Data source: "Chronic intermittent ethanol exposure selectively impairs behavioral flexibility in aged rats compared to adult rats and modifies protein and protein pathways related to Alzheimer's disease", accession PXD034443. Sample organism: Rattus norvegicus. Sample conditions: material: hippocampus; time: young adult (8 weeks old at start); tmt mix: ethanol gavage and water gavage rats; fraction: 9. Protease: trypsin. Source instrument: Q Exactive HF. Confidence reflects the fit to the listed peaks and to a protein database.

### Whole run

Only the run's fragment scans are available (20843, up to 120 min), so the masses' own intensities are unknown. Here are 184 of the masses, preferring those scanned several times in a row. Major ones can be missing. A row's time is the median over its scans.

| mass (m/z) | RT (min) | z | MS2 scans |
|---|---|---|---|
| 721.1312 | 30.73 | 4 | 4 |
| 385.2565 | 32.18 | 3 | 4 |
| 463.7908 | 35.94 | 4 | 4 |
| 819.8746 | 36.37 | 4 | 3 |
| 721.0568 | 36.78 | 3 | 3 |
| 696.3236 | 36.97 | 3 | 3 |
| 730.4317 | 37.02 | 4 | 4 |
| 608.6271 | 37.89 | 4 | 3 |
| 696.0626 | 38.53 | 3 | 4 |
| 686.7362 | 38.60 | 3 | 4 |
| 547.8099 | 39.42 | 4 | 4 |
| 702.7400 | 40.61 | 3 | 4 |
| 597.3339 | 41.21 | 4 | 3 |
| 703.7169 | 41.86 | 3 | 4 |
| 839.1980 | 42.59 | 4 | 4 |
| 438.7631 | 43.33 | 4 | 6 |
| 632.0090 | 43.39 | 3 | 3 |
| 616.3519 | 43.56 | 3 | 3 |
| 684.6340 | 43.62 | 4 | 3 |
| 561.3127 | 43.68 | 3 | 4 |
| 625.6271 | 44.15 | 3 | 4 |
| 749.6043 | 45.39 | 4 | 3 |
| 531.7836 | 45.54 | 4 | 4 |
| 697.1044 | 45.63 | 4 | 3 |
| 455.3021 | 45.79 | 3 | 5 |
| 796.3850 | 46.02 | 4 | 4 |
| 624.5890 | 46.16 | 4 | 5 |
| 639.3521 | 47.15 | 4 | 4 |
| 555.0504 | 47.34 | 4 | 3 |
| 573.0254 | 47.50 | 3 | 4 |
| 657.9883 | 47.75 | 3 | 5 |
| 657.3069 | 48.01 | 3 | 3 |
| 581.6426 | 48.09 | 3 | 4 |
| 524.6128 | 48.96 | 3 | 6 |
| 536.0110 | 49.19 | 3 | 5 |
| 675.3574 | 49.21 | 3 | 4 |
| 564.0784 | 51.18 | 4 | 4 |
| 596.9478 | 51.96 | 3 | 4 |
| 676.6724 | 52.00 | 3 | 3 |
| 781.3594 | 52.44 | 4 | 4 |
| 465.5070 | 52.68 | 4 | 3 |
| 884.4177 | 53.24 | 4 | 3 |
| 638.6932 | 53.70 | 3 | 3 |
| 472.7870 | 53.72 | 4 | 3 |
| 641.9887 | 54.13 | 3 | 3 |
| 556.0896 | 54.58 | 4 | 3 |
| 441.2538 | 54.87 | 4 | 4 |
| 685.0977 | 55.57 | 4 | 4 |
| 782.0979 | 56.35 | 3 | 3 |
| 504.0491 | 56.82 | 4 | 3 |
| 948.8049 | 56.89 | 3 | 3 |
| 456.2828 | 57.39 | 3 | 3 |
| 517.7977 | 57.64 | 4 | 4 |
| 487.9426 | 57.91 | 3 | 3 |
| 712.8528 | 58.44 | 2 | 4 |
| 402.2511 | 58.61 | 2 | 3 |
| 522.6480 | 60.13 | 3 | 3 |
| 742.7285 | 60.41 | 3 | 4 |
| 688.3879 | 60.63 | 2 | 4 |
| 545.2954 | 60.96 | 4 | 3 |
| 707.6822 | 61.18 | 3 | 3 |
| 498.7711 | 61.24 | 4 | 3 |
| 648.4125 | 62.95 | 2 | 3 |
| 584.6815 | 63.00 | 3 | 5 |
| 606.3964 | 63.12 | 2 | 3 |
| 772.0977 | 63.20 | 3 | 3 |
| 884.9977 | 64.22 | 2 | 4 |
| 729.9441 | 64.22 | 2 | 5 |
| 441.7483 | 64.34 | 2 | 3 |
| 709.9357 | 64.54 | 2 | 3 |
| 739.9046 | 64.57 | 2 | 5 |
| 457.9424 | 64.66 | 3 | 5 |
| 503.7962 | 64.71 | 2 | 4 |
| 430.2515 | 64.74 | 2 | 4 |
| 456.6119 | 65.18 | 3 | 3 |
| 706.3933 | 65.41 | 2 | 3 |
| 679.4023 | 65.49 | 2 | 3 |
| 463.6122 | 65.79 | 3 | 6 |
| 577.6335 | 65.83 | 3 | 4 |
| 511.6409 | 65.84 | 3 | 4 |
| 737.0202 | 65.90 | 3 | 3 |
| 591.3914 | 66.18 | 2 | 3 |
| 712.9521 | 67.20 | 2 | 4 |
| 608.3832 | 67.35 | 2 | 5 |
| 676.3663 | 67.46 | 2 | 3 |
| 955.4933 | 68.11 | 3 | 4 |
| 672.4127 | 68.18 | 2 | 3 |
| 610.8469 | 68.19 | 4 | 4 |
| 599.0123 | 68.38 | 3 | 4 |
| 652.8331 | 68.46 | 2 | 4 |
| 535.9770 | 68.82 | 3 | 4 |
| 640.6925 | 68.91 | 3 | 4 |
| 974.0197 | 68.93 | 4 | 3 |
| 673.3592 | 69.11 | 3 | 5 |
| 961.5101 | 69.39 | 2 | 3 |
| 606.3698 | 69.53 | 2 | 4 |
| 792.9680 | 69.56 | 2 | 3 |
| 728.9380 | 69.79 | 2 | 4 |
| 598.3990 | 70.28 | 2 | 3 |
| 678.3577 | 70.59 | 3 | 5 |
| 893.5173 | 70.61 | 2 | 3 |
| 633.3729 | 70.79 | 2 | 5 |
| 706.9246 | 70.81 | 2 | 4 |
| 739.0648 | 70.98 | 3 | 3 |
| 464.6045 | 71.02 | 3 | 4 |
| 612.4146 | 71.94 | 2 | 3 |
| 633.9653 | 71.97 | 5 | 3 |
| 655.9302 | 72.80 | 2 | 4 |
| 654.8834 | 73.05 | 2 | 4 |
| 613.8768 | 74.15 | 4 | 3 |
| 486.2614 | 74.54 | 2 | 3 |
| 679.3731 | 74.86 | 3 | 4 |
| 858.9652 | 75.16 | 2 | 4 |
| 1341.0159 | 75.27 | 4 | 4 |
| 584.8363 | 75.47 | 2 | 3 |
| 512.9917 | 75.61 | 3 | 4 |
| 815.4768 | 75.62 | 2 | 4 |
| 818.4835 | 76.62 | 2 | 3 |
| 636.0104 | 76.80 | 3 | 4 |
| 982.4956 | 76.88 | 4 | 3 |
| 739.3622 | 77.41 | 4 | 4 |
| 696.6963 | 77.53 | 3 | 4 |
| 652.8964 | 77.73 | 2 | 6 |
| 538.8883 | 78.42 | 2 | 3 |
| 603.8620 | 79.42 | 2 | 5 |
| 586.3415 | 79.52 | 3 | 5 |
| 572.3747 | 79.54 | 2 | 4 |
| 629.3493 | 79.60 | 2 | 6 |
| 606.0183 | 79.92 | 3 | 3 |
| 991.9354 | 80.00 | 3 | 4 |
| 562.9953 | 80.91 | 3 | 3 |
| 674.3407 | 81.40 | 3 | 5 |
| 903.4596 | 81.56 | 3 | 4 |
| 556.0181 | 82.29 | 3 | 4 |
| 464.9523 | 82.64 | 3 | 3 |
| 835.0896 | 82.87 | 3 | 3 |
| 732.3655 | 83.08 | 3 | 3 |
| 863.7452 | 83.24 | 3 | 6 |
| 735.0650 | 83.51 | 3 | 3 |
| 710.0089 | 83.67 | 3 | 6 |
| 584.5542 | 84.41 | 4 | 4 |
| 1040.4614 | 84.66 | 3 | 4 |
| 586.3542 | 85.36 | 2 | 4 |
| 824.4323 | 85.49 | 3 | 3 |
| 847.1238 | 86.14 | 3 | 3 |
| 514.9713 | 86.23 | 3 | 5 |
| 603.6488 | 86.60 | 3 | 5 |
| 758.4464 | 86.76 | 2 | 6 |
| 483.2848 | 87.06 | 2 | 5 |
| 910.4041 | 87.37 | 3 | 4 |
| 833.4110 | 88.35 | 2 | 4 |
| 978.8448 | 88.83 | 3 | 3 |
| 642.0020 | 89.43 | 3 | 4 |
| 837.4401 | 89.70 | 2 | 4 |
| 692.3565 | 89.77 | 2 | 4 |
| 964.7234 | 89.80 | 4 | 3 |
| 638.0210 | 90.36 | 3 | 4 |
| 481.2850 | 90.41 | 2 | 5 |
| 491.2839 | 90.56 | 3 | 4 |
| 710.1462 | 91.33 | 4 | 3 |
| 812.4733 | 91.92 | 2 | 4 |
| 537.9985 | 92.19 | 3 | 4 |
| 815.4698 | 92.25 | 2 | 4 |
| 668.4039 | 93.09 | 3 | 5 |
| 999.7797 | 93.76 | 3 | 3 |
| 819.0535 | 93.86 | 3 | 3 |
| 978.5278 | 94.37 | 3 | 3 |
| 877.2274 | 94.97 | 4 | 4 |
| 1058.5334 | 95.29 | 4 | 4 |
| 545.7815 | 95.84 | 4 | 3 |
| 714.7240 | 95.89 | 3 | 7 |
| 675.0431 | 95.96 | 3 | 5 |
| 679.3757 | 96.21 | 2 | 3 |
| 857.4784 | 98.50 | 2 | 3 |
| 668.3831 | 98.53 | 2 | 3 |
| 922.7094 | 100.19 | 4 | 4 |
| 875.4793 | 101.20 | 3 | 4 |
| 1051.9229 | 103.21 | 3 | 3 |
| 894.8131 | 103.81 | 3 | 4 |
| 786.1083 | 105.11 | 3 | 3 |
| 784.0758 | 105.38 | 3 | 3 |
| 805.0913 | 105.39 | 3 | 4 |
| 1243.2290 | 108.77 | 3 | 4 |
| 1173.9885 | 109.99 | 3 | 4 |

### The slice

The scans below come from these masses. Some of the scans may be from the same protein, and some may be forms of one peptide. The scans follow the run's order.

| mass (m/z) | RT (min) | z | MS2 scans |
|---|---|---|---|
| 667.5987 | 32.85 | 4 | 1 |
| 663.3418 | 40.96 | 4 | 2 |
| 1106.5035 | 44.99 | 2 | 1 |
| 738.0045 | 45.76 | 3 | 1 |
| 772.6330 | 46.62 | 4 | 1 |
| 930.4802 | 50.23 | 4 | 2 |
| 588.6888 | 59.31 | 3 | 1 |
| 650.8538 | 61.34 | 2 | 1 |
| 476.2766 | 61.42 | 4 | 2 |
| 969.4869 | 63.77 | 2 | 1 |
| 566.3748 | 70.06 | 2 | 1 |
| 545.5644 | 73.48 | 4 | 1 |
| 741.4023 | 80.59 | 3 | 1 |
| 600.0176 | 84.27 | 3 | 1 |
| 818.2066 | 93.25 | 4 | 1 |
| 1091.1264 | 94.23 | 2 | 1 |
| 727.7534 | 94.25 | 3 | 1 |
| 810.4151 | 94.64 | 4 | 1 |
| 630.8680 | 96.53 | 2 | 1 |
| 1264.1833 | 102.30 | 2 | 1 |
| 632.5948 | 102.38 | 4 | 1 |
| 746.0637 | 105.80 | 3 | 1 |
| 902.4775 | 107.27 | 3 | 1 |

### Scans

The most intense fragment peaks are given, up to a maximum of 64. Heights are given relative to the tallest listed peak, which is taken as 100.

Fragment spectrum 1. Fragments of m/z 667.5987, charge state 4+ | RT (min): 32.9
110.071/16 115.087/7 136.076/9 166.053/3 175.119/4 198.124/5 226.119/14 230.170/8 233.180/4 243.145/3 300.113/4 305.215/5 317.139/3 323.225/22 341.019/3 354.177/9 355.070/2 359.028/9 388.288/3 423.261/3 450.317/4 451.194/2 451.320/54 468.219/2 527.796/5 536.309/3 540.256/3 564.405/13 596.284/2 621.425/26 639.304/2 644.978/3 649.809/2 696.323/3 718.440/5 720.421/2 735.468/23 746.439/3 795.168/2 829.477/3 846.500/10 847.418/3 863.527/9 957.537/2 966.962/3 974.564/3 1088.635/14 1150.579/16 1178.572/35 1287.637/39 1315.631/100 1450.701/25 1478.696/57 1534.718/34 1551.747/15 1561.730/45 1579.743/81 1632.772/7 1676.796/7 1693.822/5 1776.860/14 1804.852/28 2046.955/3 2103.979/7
Peptide: (tmtpro)-C(cam)RPC(cam)GSGVHYTPQQNGLK(tmtpro)
Confidence: 99%
From: receptor protein-tyrosine kinase (Epha4, D3ZZK3)
Peak identities: 110.07 immonium H, 136.08 immonium Y, 198.12 internal PQ-CO, 226.12 internal PQ, 305.22 whole tag, 354.18 internal PQQ, 451.32 y1, 468.22 internal PQQN, 536.31 y7-NH3 2+, 540.26 b7 2+, 564.41 y2, 621.43 y3, 644.98 b14 3+, 649.81 b9-NH3 2+, 718.44 y4-NH3, 735.47 y4, 846.50 y5-NH3, 863.53 y5, 966.96 b14 2+, 974.56 y6-NH3, 1088.64 y7, 1150.58 a8, 1178.57 b8, 1287.64 a9, 1315.63 b9, 1450.70 a10, 1478.70 b10, 1551.75 a11, 1561.73 b11-H2O, 1579.74 b11, 1676.80 b12, 1776.86 a13, 1804.85 b13, 2046.96 b15, 2103.98 b16

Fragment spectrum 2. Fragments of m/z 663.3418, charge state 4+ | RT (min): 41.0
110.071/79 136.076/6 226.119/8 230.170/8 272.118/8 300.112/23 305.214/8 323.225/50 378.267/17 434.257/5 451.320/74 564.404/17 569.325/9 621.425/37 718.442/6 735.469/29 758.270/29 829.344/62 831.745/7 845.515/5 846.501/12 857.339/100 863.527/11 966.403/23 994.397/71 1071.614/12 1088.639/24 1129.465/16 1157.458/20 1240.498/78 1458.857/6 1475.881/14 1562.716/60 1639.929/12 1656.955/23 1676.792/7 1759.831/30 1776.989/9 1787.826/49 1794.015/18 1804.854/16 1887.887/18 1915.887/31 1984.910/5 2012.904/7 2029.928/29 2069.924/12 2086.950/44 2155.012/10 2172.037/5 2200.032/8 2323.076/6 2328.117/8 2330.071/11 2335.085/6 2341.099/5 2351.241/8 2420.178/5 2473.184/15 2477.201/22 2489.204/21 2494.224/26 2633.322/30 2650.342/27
Peptide: unidentified

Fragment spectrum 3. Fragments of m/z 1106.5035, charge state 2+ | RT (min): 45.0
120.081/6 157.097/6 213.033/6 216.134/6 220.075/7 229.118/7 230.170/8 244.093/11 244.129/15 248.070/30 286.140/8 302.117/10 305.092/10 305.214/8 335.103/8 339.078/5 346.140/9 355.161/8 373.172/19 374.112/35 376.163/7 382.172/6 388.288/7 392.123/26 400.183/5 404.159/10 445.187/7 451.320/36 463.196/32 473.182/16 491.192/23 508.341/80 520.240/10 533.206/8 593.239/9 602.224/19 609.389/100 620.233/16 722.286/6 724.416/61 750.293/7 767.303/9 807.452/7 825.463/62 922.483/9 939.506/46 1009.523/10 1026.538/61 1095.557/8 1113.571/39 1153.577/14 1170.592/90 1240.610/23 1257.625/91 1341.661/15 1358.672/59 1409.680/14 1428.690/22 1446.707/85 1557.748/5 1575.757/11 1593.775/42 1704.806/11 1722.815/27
Peptide: SC(cam)SGVEFSTSGSSNTDTGK(tmtpro)
Confidence: 99%
From: Non-selective voltage-gated ion channel VDAC2 (Vdac2, P81155)
Peak identities: 120.08 immonium F, 157.10 internal GV, 220.08 a2, 229.12 internal VE, 244.13 internal SGV, 248.07 b2, 286.14 internal GVE, 305.09 internal C(cam)SG, 305.21 whole tag, 335.10 b3, 373.17 internal SGVE, 374.11 b4-H2O, 392.12 b4, 404.16 internal C(cam)SGV, 451.32 y1, 463.20 a5, 473.18 b5-H2O, 491.19 b5, 508.34 y2, 602.22 b6-H2O, 609.39 y3, 620.23 b6, 724.42 y4, 767.30 b7, 807.45 y5-H2O, 825.46 y5, 922.48 y6-NH3, 939.51 y6, 1026.54 y7, 1095.56 y8-H2O, 1113.57 y8, 1170.59 y9, 1257.63 y10, 1358.67 y11, 1428.69 y12-NH3, 1575.76 y13-NH3

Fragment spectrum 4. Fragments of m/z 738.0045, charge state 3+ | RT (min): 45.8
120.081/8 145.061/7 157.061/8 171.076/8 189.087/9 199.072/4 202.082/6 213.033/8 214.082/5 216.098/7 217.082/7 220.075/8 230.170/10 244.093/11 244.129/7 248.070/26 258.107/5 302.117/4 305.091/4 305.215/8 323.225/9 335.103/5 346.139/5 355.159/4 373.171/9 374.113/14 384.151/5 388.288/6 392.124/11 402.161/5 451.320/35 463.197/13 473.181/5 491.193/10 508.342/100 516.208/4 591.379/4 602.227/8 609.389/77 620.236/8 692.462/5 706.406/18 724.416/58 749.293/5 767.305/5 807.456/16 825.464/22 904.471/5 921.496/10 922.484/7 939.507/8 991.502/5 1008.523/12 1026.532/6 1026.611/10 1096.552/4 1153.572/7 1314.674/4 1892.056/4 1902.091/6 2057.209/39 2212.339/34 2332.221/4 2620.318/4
Same neutral mass as scan 3, in a different charge state. Recurring here: that scan's b7, y1, y2, y3, y4, y5, y6 and y7.
Peptide: SC(cam)SGVEFSTSGSSNTDTGK(tmtpro)
Confidence: 99%
From: Non-selective voltage-gated ion channel VDAC2 (Vdac2, P81155)
Peak identities: 120.08 immonium F, 145.06 internal SG, 171.08 internal ST-H2O, 189.09 internal ST, 199.07 internal TD-H2O, 202.08 internal SN, 216.10 internal NT, 217.08 internal TD, 220.08 a2, 244.13 internal SGV, 248.07 b2, 305.09 internal C(cam)SG, 305.22 whole tag, 335.10 b3, 346.14 internal GSSN, 373.17 internal SGVE, 374.11 b4-H2O, 392.12 b4, 451.32 y1, 463.20 a5, 473.18 b5-H2O, 491.19 b5, 508.34 y2, 591.38 y3-H2O, 602.23 b6-H2O, 609.39 y3, 620.24 b6, 706.41 y4-H2O, 724.42 y4, 749.29 b7-H2O, 767.31 b7, 807.46 y5-H2O, 825.46 y5, 921.50 y6-H2O, 922.48 y6-NH3, 939.51 y6, 1008.52 y7-H2O, 1026.53 y7, 1096.55 y8-NH3, 1153.57 y9-NH3

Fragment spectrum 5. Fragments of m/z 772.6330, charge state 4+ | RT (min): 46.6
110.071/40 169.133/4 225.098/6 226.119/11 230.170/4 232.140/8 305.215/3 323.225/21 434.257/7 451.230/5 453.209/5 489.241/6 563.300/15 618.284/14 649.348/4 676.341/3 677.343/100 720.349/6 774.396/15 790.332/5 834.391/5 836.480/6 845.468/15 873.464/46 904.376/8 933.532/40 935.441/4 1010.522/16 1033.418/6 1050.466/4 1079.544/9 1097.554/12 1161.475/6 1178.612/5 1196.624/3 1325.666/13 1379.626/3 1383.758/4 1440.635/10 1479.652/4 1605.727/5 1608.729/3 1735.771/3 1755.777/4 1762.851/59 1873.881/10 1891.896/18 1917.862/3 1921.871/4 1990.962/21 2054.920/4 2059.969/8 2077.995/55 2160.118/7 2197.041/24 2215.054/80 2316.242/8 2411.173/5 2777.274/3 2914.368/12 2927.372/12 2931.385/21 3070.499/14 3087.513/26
Peptide: (tmtpro)-DGGGENTDTEAQPQPQPQPPSSNK(tmtpro)
Confidence: 90%
From: Serine/threonine-protein phosphatase 2A 56 kDa regulatory subunit (Ppp2r5d, A0A8I6A6K6)
Peak identities: 305.22 whole tag, 720.35 b5, 834.39 b6, 836.48 y5, 933.53 y6, 935.44 b7, 1010.52 y16-H2O 2+, 1050.47 b8, 1383.76 y10, 1479.65 b12, 3087.51 precursor

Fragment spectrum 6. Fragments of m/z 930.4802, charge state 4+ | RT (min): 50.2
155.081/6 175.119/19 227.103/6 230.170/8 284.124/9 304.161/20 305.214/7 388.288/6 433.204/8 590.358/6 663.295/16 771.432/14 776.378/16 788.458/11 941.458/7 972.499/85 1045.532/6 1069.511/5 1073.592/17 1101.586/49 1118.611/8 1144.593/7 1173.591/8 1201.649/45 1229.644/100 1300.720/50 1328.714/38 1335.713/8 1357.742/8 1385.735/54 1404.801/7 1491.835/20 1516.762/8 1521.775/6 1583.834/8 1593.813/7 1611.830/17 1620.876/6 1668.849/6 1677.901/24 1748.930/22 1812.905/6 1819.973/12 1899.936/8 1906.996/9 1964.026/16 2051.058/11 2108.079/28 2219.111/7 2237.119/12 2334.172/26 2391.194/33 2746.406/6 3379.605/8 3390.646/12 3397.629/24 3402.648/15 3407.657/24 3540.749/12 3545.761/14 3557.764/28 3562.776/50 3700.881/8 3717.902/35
Peptide: no reliable match

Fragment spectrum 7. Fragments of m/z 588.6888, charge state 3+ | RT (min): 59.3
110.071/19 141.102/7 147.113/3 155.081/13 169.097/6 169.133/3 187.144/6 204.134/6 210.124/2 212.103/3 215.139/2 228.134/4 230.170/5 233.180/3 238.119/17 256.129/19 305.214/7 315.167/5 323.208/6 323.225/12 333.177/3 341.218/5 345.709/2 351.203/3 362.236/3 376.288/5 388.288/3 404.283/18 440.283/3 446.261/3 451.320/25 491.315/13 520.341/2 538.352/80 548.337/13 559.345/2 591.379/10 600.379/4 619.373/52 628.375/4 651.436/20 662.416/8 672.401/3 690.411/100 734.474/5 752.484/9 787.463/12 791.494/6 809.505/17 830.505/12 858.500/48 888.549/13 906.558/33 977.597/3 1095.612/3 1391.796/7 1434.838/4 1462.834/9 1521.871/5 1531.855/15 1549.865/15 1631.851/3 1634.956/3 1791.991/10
Peptide: (tmtpro)-VSGAAPAPGTISK(tmtpro)
Confidence: 99%
From: RCG36756 (rCG_36756, A6JRY4)
Peak identities: 141.10 internal AP-CO, 155.08 internal PG, 169.10 internal AP, 187.14 internal TI-CO, 215.14 internal TI, 238.12 internal PGT-H2O, 256.13 internal PGT, 305.21 whole tag, 376.29 a1, 404.28 b1, 451.32 y1, 491.32 b2, 520.34 a3, 538.35 y2, 548.34 b3, 591.38 a4, 619.37 b4, 628.38 y11-H2O 2+, 651.44 y3, 662.42 a5, 672.40 b5-H2O, 690.41 b5, 734.47 y4-H2O, 752.48 y4, 787.46 b6, 791.49 y5-H2O, 809.51 y5, 830.51 a7, 858.50 b7, 888.55 y6-H2O, 906.56 y6, 977.60 y7, 1095.61 b10-H2O

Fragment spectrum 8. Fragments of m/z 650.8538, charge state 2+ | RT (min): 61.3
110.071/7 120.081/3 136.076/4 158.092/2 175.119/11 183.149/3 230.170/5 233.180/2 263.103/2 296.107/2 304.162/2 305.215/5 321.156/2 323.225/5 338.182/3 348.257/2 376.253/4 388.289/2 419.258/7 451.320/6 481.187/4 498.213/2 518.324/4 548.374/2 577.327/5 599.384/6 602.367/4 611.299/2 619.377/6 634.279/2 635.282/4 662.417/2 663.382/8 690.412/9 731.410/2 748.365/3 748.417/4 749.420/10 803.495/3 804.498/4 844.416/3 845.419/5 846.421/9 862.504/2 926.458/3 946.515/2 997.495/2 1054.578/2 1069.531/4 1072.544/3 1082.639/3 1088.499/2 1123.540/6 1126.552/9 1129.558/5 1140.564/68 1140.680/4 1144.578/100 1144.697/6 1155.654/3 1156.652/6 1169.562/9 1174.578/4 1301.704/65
Peptide: (tmtpro)-ASNLLC(cam)YR
Confidence: 90%
From: Adhesion G-protein coupled receptor G1 (Adgrg1, Q8K3V3)
Peak identities: 136.08 immonium Y, 158.09 y1-NH3, 175.12 y1, 305.22 whole tag, 321.16 y2-NH3, 338.18 y2, 348.26 a1, 376.25 b1, 481.19 y3-NH3, 498.21 y3, 577.33 b3, 611.30 y4, 662.42 a4, 690.41 b4, 803.50 b5

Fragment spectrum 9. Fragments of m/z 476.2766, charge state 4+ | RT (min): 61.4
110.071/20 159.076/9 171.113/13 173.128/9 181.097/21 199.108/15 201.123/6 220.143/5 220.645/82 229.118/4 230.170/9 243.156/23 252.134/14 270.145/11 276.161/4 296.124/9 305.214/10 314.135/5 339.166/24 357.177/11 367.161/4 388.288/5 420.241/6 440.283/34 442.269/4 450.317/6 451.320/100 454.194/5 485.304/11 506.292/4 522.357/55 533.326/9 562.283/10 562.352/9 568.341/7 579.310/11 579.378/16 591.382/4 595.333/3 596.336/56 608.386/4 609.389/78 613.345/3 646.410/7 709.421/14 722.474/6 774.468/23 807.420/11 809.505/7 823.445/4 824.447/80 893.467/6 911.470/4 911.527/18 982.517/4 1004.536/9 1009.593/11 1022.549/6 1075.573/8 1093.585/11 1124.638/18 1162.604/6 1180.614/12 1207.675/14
Peptide: (tmtpro)-YQLDPTASISAK(tmtpro)
Confidence: 99%
From: Non-selective voltage-gated ion channel VDAC2 (Vdac2, P81155)
Peak identities: 159.08 internal AS, 171.11 internal PT-CO, 173.13 internal SI-CO, 181.10 internal PT-H2O, 199.11 internal PT, 201.12 internal SI, 229.12 internal LD, 252.13 internal PTA-H2O, 270.15 internal PTA, 296.12 internal DPT-H2O, 305.21 whole tag, 314.14 internal DPT, 357.18 internal QLD, 440.28 a1, 451.32 y1, 522.36 y2, 568.34 a2, 579.31 b2-NH3, 591.38 y3-H2O, 596.34 b2, 609.39 y3, 709.42 b3, 722.47 y4, 807.42 b4-NH3, 809.51 y5, 824.45 b4, 1004.54 b6-H2O, 1022.55 b6, 1075.57 b7-H2O, 1093.59 b7, 1162.60 b8-H2O, 1180.61 b8
Probably mixed in: (tmtpro)-DLLQHVNTVQK(tmtpro) [z=4] - 533.33 b2, 579.38 y2, 646.41 b3, 774.47 b4, 911.53 b5, 1124.64 b7

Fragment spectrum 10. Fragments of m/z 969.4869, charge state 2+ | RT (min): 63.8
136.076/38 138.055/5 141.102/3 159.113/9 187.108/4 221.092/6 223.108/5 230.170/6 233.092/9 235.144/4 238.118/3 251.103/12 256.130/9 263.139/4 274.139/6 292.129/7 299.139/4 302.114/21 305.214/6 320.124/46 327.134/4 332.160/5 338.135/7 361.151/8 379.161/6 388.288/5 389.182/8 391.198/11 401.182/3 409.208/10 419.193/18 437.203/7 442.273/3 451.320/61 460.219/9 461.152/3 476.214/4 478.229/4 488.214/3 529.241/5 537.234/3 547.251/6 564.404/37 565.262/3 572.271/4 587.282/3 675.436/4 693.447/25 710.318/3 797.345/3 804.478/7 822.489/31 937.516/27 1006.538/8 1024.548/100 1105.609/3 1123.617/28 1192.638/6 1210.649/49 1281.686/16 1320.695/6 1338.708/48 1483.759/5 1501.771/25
Peptide: YSSVYGASVSDEELK(tmtpro)
Confidence: 99%
From: Coiled-coil-helix-coiled-coil-helix domain containing 3 (Chchd3, A0A8I6AD55)
Peak identities: 136.08 immonium Y, 159.11 internal SV-CO, 187.11 internal SV, 221.09 internal YG, 223.11 a2, 233.09 b2-H2O, 235.14 internal VY-CO, 251.10 b2, 256.13 internal SSV-H2O, 263.14 internal VY, 274.14 internal SSV, 292.13 internal YGA, 305.21 whole tag, 320.12 b3-H2O, 338.14 b3, 379.16 internal YGAS, 391.20 internal VYGA, 409.21 a4, 419.19 b4-H2O, 437.20 b4, 451.32 y1, 461.15 internal SDEE, 564.40 y2, 675.44 y3-H2O, 693.45 y3, 710.32 b7-H2O, 797.35 b8-H2O, 804.48 y4-H2O, 822.49 y4, 937.52 y5, 1006.54 y6-H2O, 1024.55 y6, 1105.61 y7-H2O, 1123.62 y7, 1192.64 y8-H2O, 1210.65 y8, 1281.69 y9, 1320.70 y10-H2O, 1338.71 y10, 1483.76 y11-H2O, 1501.77 y11

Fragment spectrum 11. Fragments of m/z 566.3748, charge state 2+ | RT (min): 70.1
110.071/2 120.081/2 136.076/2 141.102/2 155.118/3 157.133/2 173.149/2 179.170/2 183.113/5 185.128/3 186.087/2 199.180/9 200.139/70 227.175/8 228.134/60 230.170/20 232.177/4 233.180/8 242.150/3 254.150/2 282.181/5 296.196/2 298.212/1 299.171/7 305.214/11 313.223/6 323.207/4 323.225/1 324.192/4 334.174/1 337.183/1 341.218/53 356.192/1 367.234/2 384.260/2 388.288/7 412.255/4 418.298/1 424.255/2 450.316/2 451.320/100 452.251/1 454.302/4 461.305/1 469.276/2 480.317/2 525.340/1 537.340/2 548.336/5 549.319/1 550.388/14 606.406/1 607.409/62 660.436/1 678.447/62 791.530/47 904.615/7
Peptide: NLILAGVK(tmtpro)
Confidence: 99%
From: SUMO-activating enzyme subunit 1 (Sae1, Q6AXQ0)
Peak identities: 157.13 internal LA-CO, 185.13 internal LA, 199.18 internal LI-CO, 200.14 a2, 227.18 internal LI, 228.13 b2, 242.15 internal LAG, 298.21 internal ILA, 305.21 whole tag, 313.22 a3, 323.21 b3-H2O, 324.19 b3-NH3, 341.22 b3, 451.32 y1, 454.30 b4, 525.34 b5, 550.39 y2, 607.41 y3, 660.44 y4-H2O, 678.45 y4, 791.53 y5, 904.62 y6

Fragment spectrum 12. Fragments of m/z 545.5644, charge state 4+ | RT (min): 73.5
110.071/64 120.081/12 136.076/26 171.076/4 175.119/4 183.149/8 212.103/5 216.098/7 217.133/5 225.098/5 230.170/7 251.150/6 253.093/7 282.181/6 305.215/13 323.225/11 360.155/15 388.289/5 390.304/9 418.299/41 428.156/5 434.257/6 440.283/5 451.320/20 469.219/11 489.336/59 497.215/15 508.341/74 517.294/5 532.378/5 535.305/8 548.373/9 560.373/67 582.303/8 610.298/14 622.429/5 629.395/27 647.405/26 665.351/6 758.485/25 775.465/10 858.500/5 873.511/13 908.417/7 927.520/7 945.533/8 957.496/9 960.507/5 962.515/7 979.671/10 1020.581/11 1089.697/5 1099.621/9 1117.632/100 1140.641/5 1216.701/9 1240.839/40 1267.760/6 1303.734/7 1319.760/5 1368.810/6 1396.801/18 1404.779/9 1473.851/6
Peptide: (tmtpro)-IAASQTSVPFDHLGK(tmtpro)
Confidence: 99%
From: non-specific serine/threonine protein kinase (Csnk1e, Q9JJ76)
Peak identities: 110.07 immonium H, 120.08 immonium F, 216.10 internal SQ, 225.10 internal DH-CO, 251.15 internal HL, 253.09 internal DH, 305.22 whole tag, 360.16 internal PFD, 390.30 a1, 418.30 b1, 451.32 y1, 489.34 b2, 497.22 internal PFDH, 508.34 y2, 532.38 a3, 560.37 b3, 610.30 internal PFDHL, 629.40 b4-H2O, 647.41 b4, 758.49 y4, 775.47 b5, 858.50 b6-H2O, 873.51 y5, 945.53 b7-H2O, 1020.58 y6, 1099.62 y7-H2O, 1117.63 y7, 1216.70 y8, 1303.73 y9, 1404.78 y10

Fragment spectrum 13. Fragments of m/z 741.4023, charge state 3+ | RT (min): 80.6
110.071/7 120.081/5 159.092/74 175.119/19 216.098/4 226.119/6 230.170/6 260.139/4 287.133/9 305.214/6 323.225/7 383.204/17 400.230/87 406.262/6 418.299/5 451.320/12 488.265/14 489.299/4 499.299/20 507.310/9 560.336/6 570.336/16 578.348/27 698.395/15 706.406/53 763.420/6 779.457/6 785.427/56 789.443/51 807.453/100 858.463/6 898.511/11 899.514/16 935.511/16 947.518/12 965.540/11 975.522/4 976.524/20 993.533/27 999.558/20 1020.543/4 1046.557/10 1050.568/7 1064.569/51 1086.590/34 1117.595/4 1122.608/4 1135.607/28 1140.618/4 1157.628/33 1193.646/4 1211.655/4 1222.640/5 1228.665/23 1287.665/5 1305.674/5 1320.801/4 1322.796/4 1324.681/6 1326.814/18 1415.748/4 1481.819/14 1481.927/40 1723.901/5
Peptide: (tmtpro)-TTAQTWAASTLSQAVPQR picked at isotope +1
Confidence: 99%
From: Splicing factor, arginine/serine-rich 14 (Predicted) (Sugp2, A6KA71)
Peak identities: 159.09 immonium W, 175.12 y1, 216.10 internal SQ, 226.12 internal PQ, 287.13 internal SQA, 305.21 whole tag, 383.20 y3-NH3, 400.23 y3, 406.26 b1, 489.30 b2-H2O, 499.30 y4, 507.31 b2, 560.34 b3-H2O, 570.34 y5, 578.35 b3, 698.40 y6, 706.41 b4, 779.46 a5, 785.43 y7, 789.44 b5-H2O, 807.45 b5, 898.51 y8, 899.51 y8 iso1, 965.54 a6, 975.52 b6-H2O, 976.52 b6-H2O iso1, 993.53 b6, 999.56 y9, 1046.56 b7-H2O, 1064.57 b7, 1086.59 y10, 1117.60 b8-H2O, 1135.61 b8, 1157.63 y11, 1222.64 b9, 1228.67 y12, 1305.67 b10-H2O

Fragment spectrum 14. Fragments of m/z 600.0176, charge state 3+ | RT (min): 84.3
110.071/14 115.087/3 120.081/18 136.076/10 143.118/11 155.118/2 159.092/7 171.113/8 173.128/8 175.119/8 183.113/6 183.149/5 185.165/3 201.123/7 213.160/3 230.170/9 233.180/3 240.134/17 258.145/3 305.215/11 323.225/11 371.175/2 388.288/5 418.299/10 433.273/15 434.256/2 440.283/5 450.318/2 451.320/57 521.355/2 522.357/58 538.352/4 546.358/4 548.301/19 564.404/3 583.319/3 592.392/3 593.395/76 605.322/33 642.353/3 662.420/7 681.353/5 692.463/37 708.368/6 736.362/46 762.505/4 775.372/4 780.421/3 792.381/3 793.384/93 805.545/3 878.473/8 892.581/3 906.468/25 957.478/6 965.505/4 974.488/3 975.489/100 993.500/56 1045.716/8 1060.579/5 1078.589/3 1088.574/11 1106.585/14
Peptide: (tmtpro)-QN(deam)GMGLSIVAAK(tmtpro)
Confidence: 98%
From: Afadin (Afdn, O35889)
Peak identities: 143.12 internal GL-CO, 171.11 internal GL, 173.13 internal LS-CO, 183.11 internal LS-H2O, 185.17 internal IV-CO, 201.12 internal LS, 213.16 internal IV, 240.13 internal GLS-H2O, 258.15 internal GLS, 305.22 whole tag, 433.27 b1, 451.32 y1, 522.36 y2, 548.30 b2, 593.40 y3, 605.32 b3, 692.46 y4, 708.37 a4, 736.36 b4, 775.37 b5-H2O, 793.38 b5, 805.55 y5, 878.47 a6, 892.58 y6, 906.47 b6, 965.51 a7, 975.49 b7-H2O, 993.50 b7, 1078.59 a8, 1088.57 b8-H2O, 1106.59 b8

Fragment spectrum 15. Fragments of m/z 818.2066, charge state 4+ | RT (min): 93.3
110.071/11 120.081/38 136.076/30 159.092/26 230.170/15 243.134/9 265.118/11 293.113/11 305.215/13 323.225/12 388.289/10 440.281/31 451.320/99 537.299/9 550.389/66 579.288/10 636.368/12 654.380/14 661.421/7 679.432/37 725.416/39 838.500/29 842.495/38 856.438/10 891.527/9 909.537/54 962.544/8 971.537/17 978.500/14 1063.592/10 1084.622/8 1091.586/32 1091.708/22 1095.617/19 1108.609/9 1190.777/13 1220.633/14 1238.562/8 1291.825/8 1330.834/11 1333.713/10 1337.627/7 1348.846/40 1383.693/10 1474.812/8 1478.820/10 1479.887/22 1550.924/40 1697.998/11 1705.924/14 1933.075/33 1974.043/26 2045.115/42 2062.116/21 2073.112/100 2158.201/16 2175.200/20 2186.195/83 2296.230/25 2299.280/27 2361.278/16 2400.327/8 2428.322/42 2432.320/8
Peptide: (tmtpro)-YSVALAWLEPDRPNGVILEYEVK(tmtpro)
Confidence: 99%
From: receptor protein-tyrosine kinase (Epha4, D3ZZK3)
Peak identities: 136.08 immonium Y, 159.09 immonium W, 243.13 internal LE, 265.12 internal EY-CO, 293.11 internal EY, 305.22 whole tag, 440.28 a1, 451.32 y1, 537.30 b2-H2O, 550.39 y2, 636.37 b3-H2O, 654.38 b3, 661.42 y3-H2O, 679.43 y3, 725.42 b4, 838.50 b5, 842.50 y4, 891.53 b6-H2O, 909.54 b6, 971.54 y5, 1084.62 y6, 1095.62 b7, 1705.92 b12, 1933.08 y14, 1974.04 b15, 2045.12 a16, 2062.12 y15, 2073.11 b16, 2158.20 a17, 2175.20 y16, 2186.20 b17, 2299.28 b18, 2361.28 y17, 2400.33 a19, 2428.32 b19, 2432.32 y18

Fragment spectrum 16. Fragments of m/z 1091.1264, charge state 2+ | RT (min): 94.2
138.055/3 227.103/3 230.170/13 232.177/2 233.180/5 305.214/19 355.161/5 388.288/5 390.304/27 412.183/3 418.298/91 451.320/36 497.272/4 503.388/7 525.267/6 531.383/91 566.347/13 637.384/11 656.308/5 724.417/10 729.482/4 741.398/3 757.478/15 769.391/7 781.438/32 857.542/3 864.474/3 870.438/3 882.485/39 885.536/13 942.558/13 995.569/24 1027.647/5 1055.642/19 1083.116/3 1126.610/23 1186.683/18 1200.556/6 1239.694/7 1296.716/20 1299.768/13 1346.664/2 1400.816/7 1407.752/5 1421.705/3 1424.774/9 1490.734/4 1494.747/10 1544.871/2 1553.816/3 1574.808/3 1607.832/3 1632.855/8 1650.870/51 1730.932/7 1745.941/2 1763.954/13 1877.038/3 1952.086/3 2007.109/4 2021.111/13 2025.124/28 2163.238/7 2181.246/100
Peptide: (tmtpro)-ILPEQGLMLTGSADK(tmtpro)
Confidence: 99%
From: Phospholipase A-2-activating protein (Plaa, P54319)
Peak identities: 227.10 internal PE, 305.21 whole tag, 355.16 internal PEQ, 390.30 a1, 412.18 internal PEQG, 418.30 b1, 451.32 y1, 503.39 a2, 525.27 internal PEQGL, 531.38 b2, 566.35 y2, 637.38 y3, 656.31 internal PEQGLM, 724.42 y4, 729.48 a4, 757.48 b4, 781.44 y5, 857.54 a5, 864.47 y6-H2O, 882.49 y6, 885.54 b5, 942.56 b6, 995.57 y7, 1027.65 a7, 1055.64 b7, 1126.61 y8, 1186.68 b8, 1239.69 y9, 1296.72 y10, 1299.77 b9, 1400.82 b10, 1407.75 y11-NH3, 1424.77 y11, 1544.87 b12, 1553.82 y12, 1632.86 y13-H2O, 1650.87 y13, 1730.93 b14, 1745.94 y14-H2O, 1763.95 y14, 2181.25 precursor

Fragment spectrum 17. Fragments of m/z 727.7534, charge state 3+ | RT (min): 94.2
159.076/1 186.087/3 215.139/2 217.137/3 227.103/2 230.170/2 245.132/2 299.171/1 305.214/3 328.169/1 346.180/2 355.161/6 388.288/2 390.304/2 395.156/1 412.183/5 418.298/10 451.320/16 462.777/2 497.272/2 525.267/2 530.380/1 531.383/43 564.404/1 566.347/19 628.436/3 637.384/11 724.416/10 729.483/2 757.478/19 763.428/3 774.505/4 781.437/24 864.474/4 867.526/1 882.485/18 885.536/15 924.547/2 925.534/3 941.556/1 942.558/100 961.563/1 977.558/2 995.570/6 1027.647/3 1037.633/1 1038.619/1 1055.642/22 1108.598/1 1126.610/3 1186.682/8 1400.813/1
The same neutral mass as scan 16, in a different charge state and at about the same time. Shared peaks include that scan's y1, y2, y3, y4, y5, y6, y7 and y8.
Peptide: (tmtpro)-ILPEQGLMLTGSADK(tmtpro)
Confidence: 99%
From: Phospholipase A-2-activating protein (Plaa, P54319)
Peak identities: 159.08 internal TG, 186.09 internal QG, 215.14 internal LT, 217.14 internal LM-CO, 227.10 internal PE, 245.13 internal LM, 299.17 internal QGL, 305.21 whole tag, 328.17 internal MLT-H2O, 346.18 internal MLT, 355.16 internal PEQ, 390.30 a1, 412.18 internal PEQG, 418.30 b1, 451.32 y1, 525.27 internal PEQGL, 531.38 b2, 566.35 y2, 628.44 b3, 637.38 y3, 724.42 y4, 729.48 a4, 757.48 b4, 763.43 y5-H2O, 781.44 y5, 864.47 y6-H2O, 867.53 b5-H2O, 882.49 y6, 885.54 b5, 924.55 b6-H2O, 925.53 b6-NH3, 942.56 b6, 977.56 y7-H2O, 995.57 y7, 1027.65 a7, 1037.63 b7-H2O, 1038.62 b7-NH3, 1055.64 b7, 1108.60 y8-H2O, 1126.61 y8, 1186.68 b8, 1400.81 b10

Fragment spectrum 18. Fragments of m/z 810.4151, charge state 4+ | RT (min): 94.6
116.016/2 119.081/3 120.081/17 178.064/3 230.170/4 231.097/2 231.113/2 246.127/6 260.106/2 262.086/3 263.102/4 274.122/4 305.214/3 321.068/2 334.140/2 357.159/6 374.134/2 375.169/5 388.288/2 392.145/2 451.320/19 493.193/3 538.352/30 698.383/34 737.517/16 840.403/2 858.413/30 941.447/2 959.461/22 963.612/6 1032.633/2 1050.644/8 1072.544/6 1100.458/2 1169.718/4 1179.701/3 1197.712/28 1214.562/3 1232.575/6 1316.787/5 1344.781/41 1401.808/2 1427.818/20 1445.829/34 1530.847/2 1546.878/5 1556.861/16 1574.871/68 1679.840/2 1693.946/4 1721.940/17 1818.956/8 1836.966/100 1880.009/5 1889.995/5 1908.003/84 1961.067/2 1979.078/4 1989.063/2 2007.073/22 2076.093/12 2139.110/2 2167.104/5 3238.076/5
Peptide: (tmtpro)-K(tmtpro)PESFFTEFDAVC(cam)LTC(cam)C(cam)SK(tmtpro)
Confidence: 99%
From: SUMO-activating enzyme subunit 1 (Sae1, Q6AXQ0)
Peak identities: 120.08 immonium F, 231.10 internal TE, 246.13 internal C(cam)L-CO, 260.11 internal VC(cam), 262.09 internal TC(cam), 263.10 internal FD, 274.12 internal C(cam)L, 305.21 whole tag, 321.07 internal C(cam)C(cam), 334.14 internal FDA, 357.16 internal C(cam)LT-H2O, 374.13 internal EFD-H2O, 375.17 internal C(cam)LT, 392.15 internal EFD, 451.32 y1, 493.19 internal TEFD, 538.35 y2, 698.38 y3, 737.52 b1, 840.40 y4-H2O, 858.41 y4, 941.45 y5-H2O, 959.46 y5, 963.61 b3, 1032.63 b4-H2O, 1050.64 b4, 1072.54 y6, 1169.72 a5, 1179.70 b5-H2O, 1197.71 b5, 1214.56 y7-H2O, 1232.58 y7, 1316.79 a6, 1344.78 b6, 1427.82 b7-H2O, 1445.83 b7, 1546.88 a8, 1556.86 b8-H2O, 1574.87 b8, 1693.95 a9, 1721.94 b9, 1818.96 b10-H2O, 1836.97 b10, 1880.01 a11, 1890.00 b11-H2O, 1908.00 b11, 1979.08 a12, 1989.06 b12-H2O, 2007.07 b12, 2139.11 a13, 2167.10 b13

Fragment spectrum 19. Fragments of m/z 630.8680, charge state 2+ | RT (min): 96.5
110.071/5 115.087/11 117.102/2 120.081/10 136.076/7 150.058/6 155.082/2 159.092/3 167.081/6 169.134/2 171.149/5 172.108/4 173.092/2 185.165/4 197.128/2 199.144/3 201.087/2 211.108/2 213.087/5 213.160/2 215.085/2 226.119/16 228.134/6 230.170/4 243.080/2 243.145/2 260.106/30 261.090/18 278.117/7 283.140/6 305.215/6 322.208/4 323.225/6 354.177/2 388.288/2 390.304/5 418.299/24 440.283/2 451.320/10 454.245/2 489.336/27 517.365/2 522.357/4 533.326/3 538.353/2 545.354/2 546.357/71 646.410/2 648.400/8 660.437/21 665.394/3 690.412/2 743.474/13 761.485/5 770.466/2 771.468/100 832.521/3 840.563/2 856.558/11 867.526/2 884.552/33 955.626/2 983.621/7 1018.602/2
Peptide: (tmtpro)-LAGPQLVQM
Confidence: 99%
From: 26S proteasome regulatory subunit 6A (Psmc3, Q63569)
Peak identities: 150.06 y1, 155.08 internal GP, 185.17 internal LV-CO, 213.16 internal LV, 226.12 internal PQ, 228.13 internal VQ, 260.11 y2-H2O, 261.09 y2-NH3, 278.12 y2, 283.14 internal GPQ, 305.22 whole tag, 354.18 internal AGPQ, 390.30 a1, 418.30 b1, 489.34 b2, 546.36 b3, 743.47 a5, 771.47 b5, 856.56 a6, 867.53 b6-NH3, 884.55 b6, 955.63 a7, 983.62 b7

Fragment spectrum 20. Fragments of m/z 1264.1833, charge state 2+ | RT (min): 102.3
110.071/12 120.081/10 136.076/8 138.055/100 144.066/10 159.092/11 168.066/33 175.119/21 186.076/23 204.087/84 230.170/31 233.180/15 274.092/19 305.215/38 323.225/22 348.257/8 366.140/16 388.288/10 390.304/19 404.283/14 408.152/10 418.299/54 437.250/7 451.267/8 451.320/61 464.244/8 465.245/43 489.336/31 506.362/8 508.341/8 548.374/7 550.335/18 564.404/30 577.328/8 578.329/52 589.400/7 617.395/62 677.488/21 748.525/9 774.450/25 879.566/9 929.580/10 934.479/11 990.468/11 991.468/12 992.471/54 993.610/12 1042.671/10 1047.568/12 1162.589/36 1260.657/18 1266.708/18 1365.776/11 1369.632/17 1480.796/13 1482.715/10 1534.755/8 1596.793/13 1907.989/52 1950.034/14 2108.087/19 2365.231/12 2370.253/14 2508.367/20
Peptide: (tmtpro)-C(cam)LPVC(cam)IDVGTDNMALLK(tmtpro)
Confidence: 99%
From: Malic enzyme (Me2, A0A0G2K502)
Peak identities: 305.22 whole tag, 437.25 a1, 451.32 y1, 465.25 b1, 550.34 a2, 564.40 y2, 578.33 b2, 677.49 y3, 748.53 y4, 774.45 b4, 879.57 y5, 934.48 b5, 993.61 y6, 1047.57 b6, 1162.59 b7, 1266.71 y9, 1365.78 y10, 1480.80 y11, 1534.76 b11, 1950.03 y15

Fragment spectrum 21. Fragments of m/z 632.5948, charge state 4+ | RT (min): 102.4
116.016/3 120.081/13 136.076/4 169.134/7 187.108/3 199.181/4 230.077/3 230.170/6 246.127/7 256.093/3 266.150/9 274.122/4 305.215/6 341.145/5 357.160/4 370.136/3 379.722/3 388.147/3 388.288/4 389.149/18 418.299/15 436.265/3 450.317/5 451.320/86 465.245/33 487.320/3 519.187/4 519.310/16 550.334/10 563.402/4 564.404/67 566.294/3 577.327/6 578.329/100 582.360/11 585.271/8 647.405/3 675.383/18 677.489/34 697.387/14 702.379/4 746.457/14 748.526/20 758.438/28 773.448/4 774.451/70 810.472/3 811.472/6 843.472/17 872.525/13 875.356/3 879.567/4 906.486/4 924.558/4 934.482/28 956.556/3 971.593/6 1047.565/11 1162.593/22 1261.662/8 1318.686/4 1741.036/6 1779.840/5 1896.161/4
Same neutral mass as scan 20, in a different charge state and at about the same time. Shared peaks include that scan's b5, b6, b7, y1, y2, y3, y4 and y5.
Peptide: (tmtpro)-C(cam)LPVC(cam)IDVGTDNMALLK(tmtpro)
Confidence: 99%
From: Malic enzyme (Me2, A0A0G2K502)
Peak identities: 230.08 internal DN, 246.13 internal C(cam)I-CO, 274.12 internal C(cam)I, 305.22 whole tag, 357.16 internal PVC(cam), 388.15 internal GTDN, 389.15 internal C(cam)ID, 451.32 y1, 465.25 b1, 550.33 a2, 564.40 y2, 578.33 b2, 585.27 internal PVC(cam)ID, 675.38 b3, 677.49 y3, 746.46 a4, 748.53 y4, 774.45 b4, 879.57 y5, 906.49 a5, 934.48 b5, 1047.57 b6, 1162.59 b7, 1261.66 b8, 1318.69 b9, 1779.84 b13

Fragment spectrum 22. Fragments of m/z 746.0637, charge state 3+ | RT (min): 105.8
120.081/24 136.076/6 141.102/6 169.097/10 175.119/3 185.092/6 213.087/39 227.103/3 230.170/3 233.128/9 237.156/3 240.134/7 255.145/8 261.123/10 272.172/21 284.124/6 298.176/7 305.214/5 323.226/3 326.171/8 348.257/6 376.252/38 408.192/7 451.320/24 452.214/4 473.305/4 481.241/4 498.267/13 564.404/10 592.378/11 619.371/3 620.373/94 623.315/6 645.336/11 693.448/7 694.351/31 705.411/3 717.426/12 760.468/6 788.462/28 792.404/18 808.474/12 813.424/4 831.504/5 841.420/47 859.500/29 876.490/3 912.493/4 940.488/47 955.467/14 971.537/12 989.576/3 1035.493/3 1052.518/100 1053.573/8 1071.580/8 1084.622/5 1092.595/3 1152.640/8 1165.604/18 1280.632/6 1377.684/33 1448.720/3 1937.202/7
Peptide: (tmtpro)-APFPAAPDIPYFFPEPR
Confidence: 99%
From: Adhesion G-protein coupled receptor G1 (Adgrg1, Q8K3V3)
Peak identities: 120.08 immonium F, 136.08 immonium Y, 141.10 internal PA-CO, 169.10 internal PA, 175.12 y1, 185.09 internal PD-CO, 213.09 internal PD, 227.10 internal PE, 233.13 internal PY-CO, 240.13 internal PAA, 255.15 y2-NH3, 261.12 internal PY, 272.17 y2, 284.12 internal APD, 305.21 whole tag, 326.17 internal PDI, 348.26 a1, 376.25 b1, 408.19 internal PYF, 452.21 internal PAAPD, 473.31 b2, 481.24 y4-NH3, 498.27 y4, 592.38 a3, 620.37 b3, 645.34 y5, 717.43 b4, 760.47 a5, 788.46 b5, 792.40 y6, 831.50 a6, 859.50 b6, 955.47 y7, 1035.49 y8-NH3, 1052.52 y8, 1053.57 b8-H2O, 1071.58 b8, 1165.60 y9, 1280.63 y10, 1377.68 y11, 1448.72 y12
Probably mixed in: (tmtpro)-GM(ox)GGAFVLVLYDEIK(tmtpro) [z=3] - 451.32 y1, 564.40 y2, 623.32 b4, 693.45 y3, 694.35 b5, 808.47 y4, 841.42 b6, 940.49 b7, 971.54 y5, 1084.62 y6, 1152.64 b9

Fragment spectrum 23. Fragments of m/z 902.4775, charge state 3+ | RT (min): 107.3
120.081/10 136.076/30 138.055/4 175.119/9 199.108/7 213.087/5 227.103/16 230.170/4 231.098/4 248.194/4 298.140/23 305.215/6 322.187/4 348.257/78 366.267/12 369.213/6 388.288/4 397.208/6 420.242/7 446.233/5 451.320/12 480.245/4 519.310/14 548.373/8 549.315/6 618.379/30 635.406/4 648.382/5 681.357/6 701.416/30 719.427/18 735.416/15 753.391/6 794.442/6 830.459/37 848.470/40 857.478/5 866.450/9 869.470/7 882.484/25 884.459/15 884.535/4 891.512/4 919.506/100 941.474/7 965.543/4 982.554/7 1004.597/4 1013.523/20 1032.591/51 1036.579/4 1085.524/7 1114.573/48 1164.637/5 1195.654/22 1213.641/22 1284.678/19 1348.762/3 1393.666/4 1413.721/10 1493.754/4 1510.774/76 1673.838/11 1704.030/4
Peptide: (tmtpro)-DVVTEAIYPEAVTMFSVNLFR
Confidence: 99%
From: Serine/threonine-protein phosphatase 2A 56 kDa regulatory subunit (Ppp2r5d, A0A8I6A6K6)
Peak identities: 120.08 immonium F, 136.08 immonium Y, 175.12 y1, 199.11 internal PE-CO, 213.09 internal TE-H2O, 227.10 internal PE, 231.10 internal TE, 298.14 internal PEA, 305.22 whole tag, 322.19 y2, 397.21 internal PEAV, 420.24 b1, 519.31 b2, 549.32 y4, 618.38 b3, 648.38 y5, 701.42 b4-H2O, 719.43 b4, 735.42 y6, 830.46 b5-H2O, 848.47 b5, 882.48 y7, 891.51 a6, 919.51 b6, 1004.60 a7, 1013.52 y8, 1032.59 b7, 1114.57 y9, 1195.65 b8, 1213.64 y10, 1284.68 y11, 1413.72 y12, 1493.75 y13-NH3, 1510.77 y13, 1673.84 y14

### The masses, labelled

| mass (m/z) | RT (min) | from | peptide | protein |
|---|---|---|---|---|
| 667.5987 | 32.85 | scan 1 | (tmtpro)-C(cam)RPC(cam)GSGVHYTPQQNGLK(tmtpro) | Epha4 |
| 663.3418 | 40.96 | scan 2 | unknown | - |
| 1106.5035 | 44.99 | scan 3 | SC(cam)SGVEFSTSGSSNTDTGK(tmtpro) | Vdac2 |
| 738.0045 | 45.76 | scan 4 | SC(cam)SGVEFSTSGSSNTDTGK(tmtpro) | Vdac2 |
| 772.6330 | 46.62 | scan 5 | (tmtpro)-DGGGENTDTEAQPQPQPQPPSSNK(tmtpro) | Ppp2r5d |
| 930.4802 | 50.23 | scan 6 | unknown | - |
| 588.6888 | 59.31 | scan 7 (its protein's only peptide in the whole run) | (tmtpro)-VSGAAPAPGTISK(tmtpro) | RCG36756 (A6JRY4) (rests on one peptide) |
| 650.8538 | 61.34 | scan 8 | (tmtpro)-ASNLLC(cam)YR | Adgrg1 |
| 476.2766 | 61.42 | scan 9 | (tmtpro)-YQLDPTASISAK(tmtpro) | Vdac2 |
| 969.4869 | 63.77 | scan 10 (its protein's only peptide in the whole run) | YSSVYGASVSDEELK(tmtpro) | Chchd3 (rests on one peptide) |
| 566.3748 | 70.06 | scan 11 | NLILAGVK(tmtpro) | Sae1 |
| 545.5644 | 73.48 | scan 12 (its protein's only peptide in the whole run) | (tmtpro)-IAASQTSVPFDHLGK(tmtpro) | Csnk1e (rests on one peptide) |
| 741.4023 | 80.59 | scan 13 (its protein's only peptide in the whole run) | (tmtpro)-TTAQTWAASTLSQAVPQR picked at isotope +1 | Sugp2 (rests on one peptide) |
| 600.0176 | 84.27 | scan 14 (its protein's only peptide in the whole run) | (tmtpro)-QN(deam)GMGLSIVAAK(tmtpro) | Afdn (rests on one peptide) |
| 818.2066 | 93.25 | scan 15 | (tmtpro)-YSVALAWLEPDRPNGVILEYEVK(tmtpro) | Epha4 |
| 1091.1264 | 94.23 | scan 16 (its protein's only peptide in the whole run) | (tmtpro)-ILPEQGLMLTGSADK(tmtpro) | Plaa (rests on one peptide) |
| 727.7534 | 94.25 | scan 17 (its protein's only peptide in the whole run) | (tmtpro)-ILPEQGLMLTGSADK(tmtpro) | Plaa (rests on one peptide) |
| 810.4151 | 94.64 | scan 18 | (tmtpro)-K(tmtpro)PESFFTEFDAVC(cam)LTC(cam)C(cam)SK(tmtpro) | Sae1 |
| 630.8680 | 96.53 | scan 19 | (tmtpro)-LAGPQLVQM | Psmc3 |
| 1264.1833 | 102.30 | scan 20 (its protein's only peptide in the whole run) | (tmtpro)-C(cam)LPVC(cam)IDVGTDNMALLK(tmtpro) | Me2 (rests on one peptide) |
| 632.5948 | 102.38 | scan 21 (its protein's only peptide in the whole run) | (tmtpro)-C(cam)LPVC(cam)IDVGTDNMALLK(tmtpro) | Me2 (rests on one peptide) |
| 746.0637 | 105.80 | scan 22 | (tmtpro)-APFPAAPDIPYFFPEPR | Adgrg1 |
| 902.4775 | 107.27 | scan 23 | (tmtpro)-DVVTEAIYPEAVTMFSVNLFR | Ppp2r5d |

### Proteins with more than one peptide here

- Scans 1 and 15: 2 peptides of receptor protein-tyrosine kinase (Epha4, D3ZZK3). These scans cover residues 377-394 and 455-477 of its 986 residues.
- Scans 3, 4 and 9: 2 peptides of Non-selective voltage-gated ion channel VDAC2 (Vdac2, P81155). These scans cover residues 47-65 and 237-248 of its 295 residues.
- Scans 5 and 23: 2 peptides of Serine/threonine-protein phosphatase 2A 56 kDa regulatory subunit (Ppp2r5d, A0A8I6A6K6). These scans cover residues 103-126 and 230-250 of its 671 residues.
- Scans 8 and 22: 2 peptides of Adhesion G-protein coupled receptor G1 (Adgrg1, Q8K3V3). These scans cover residues 69-85 and 116-123 of its 687 residues.
- Scans 11 and 18: 2 peptides of SUMO-activating enzyme subunit 1 (Sae1, Q6AXQ0). These scans cover residues 57-64 and 121-139 of its 349 residues.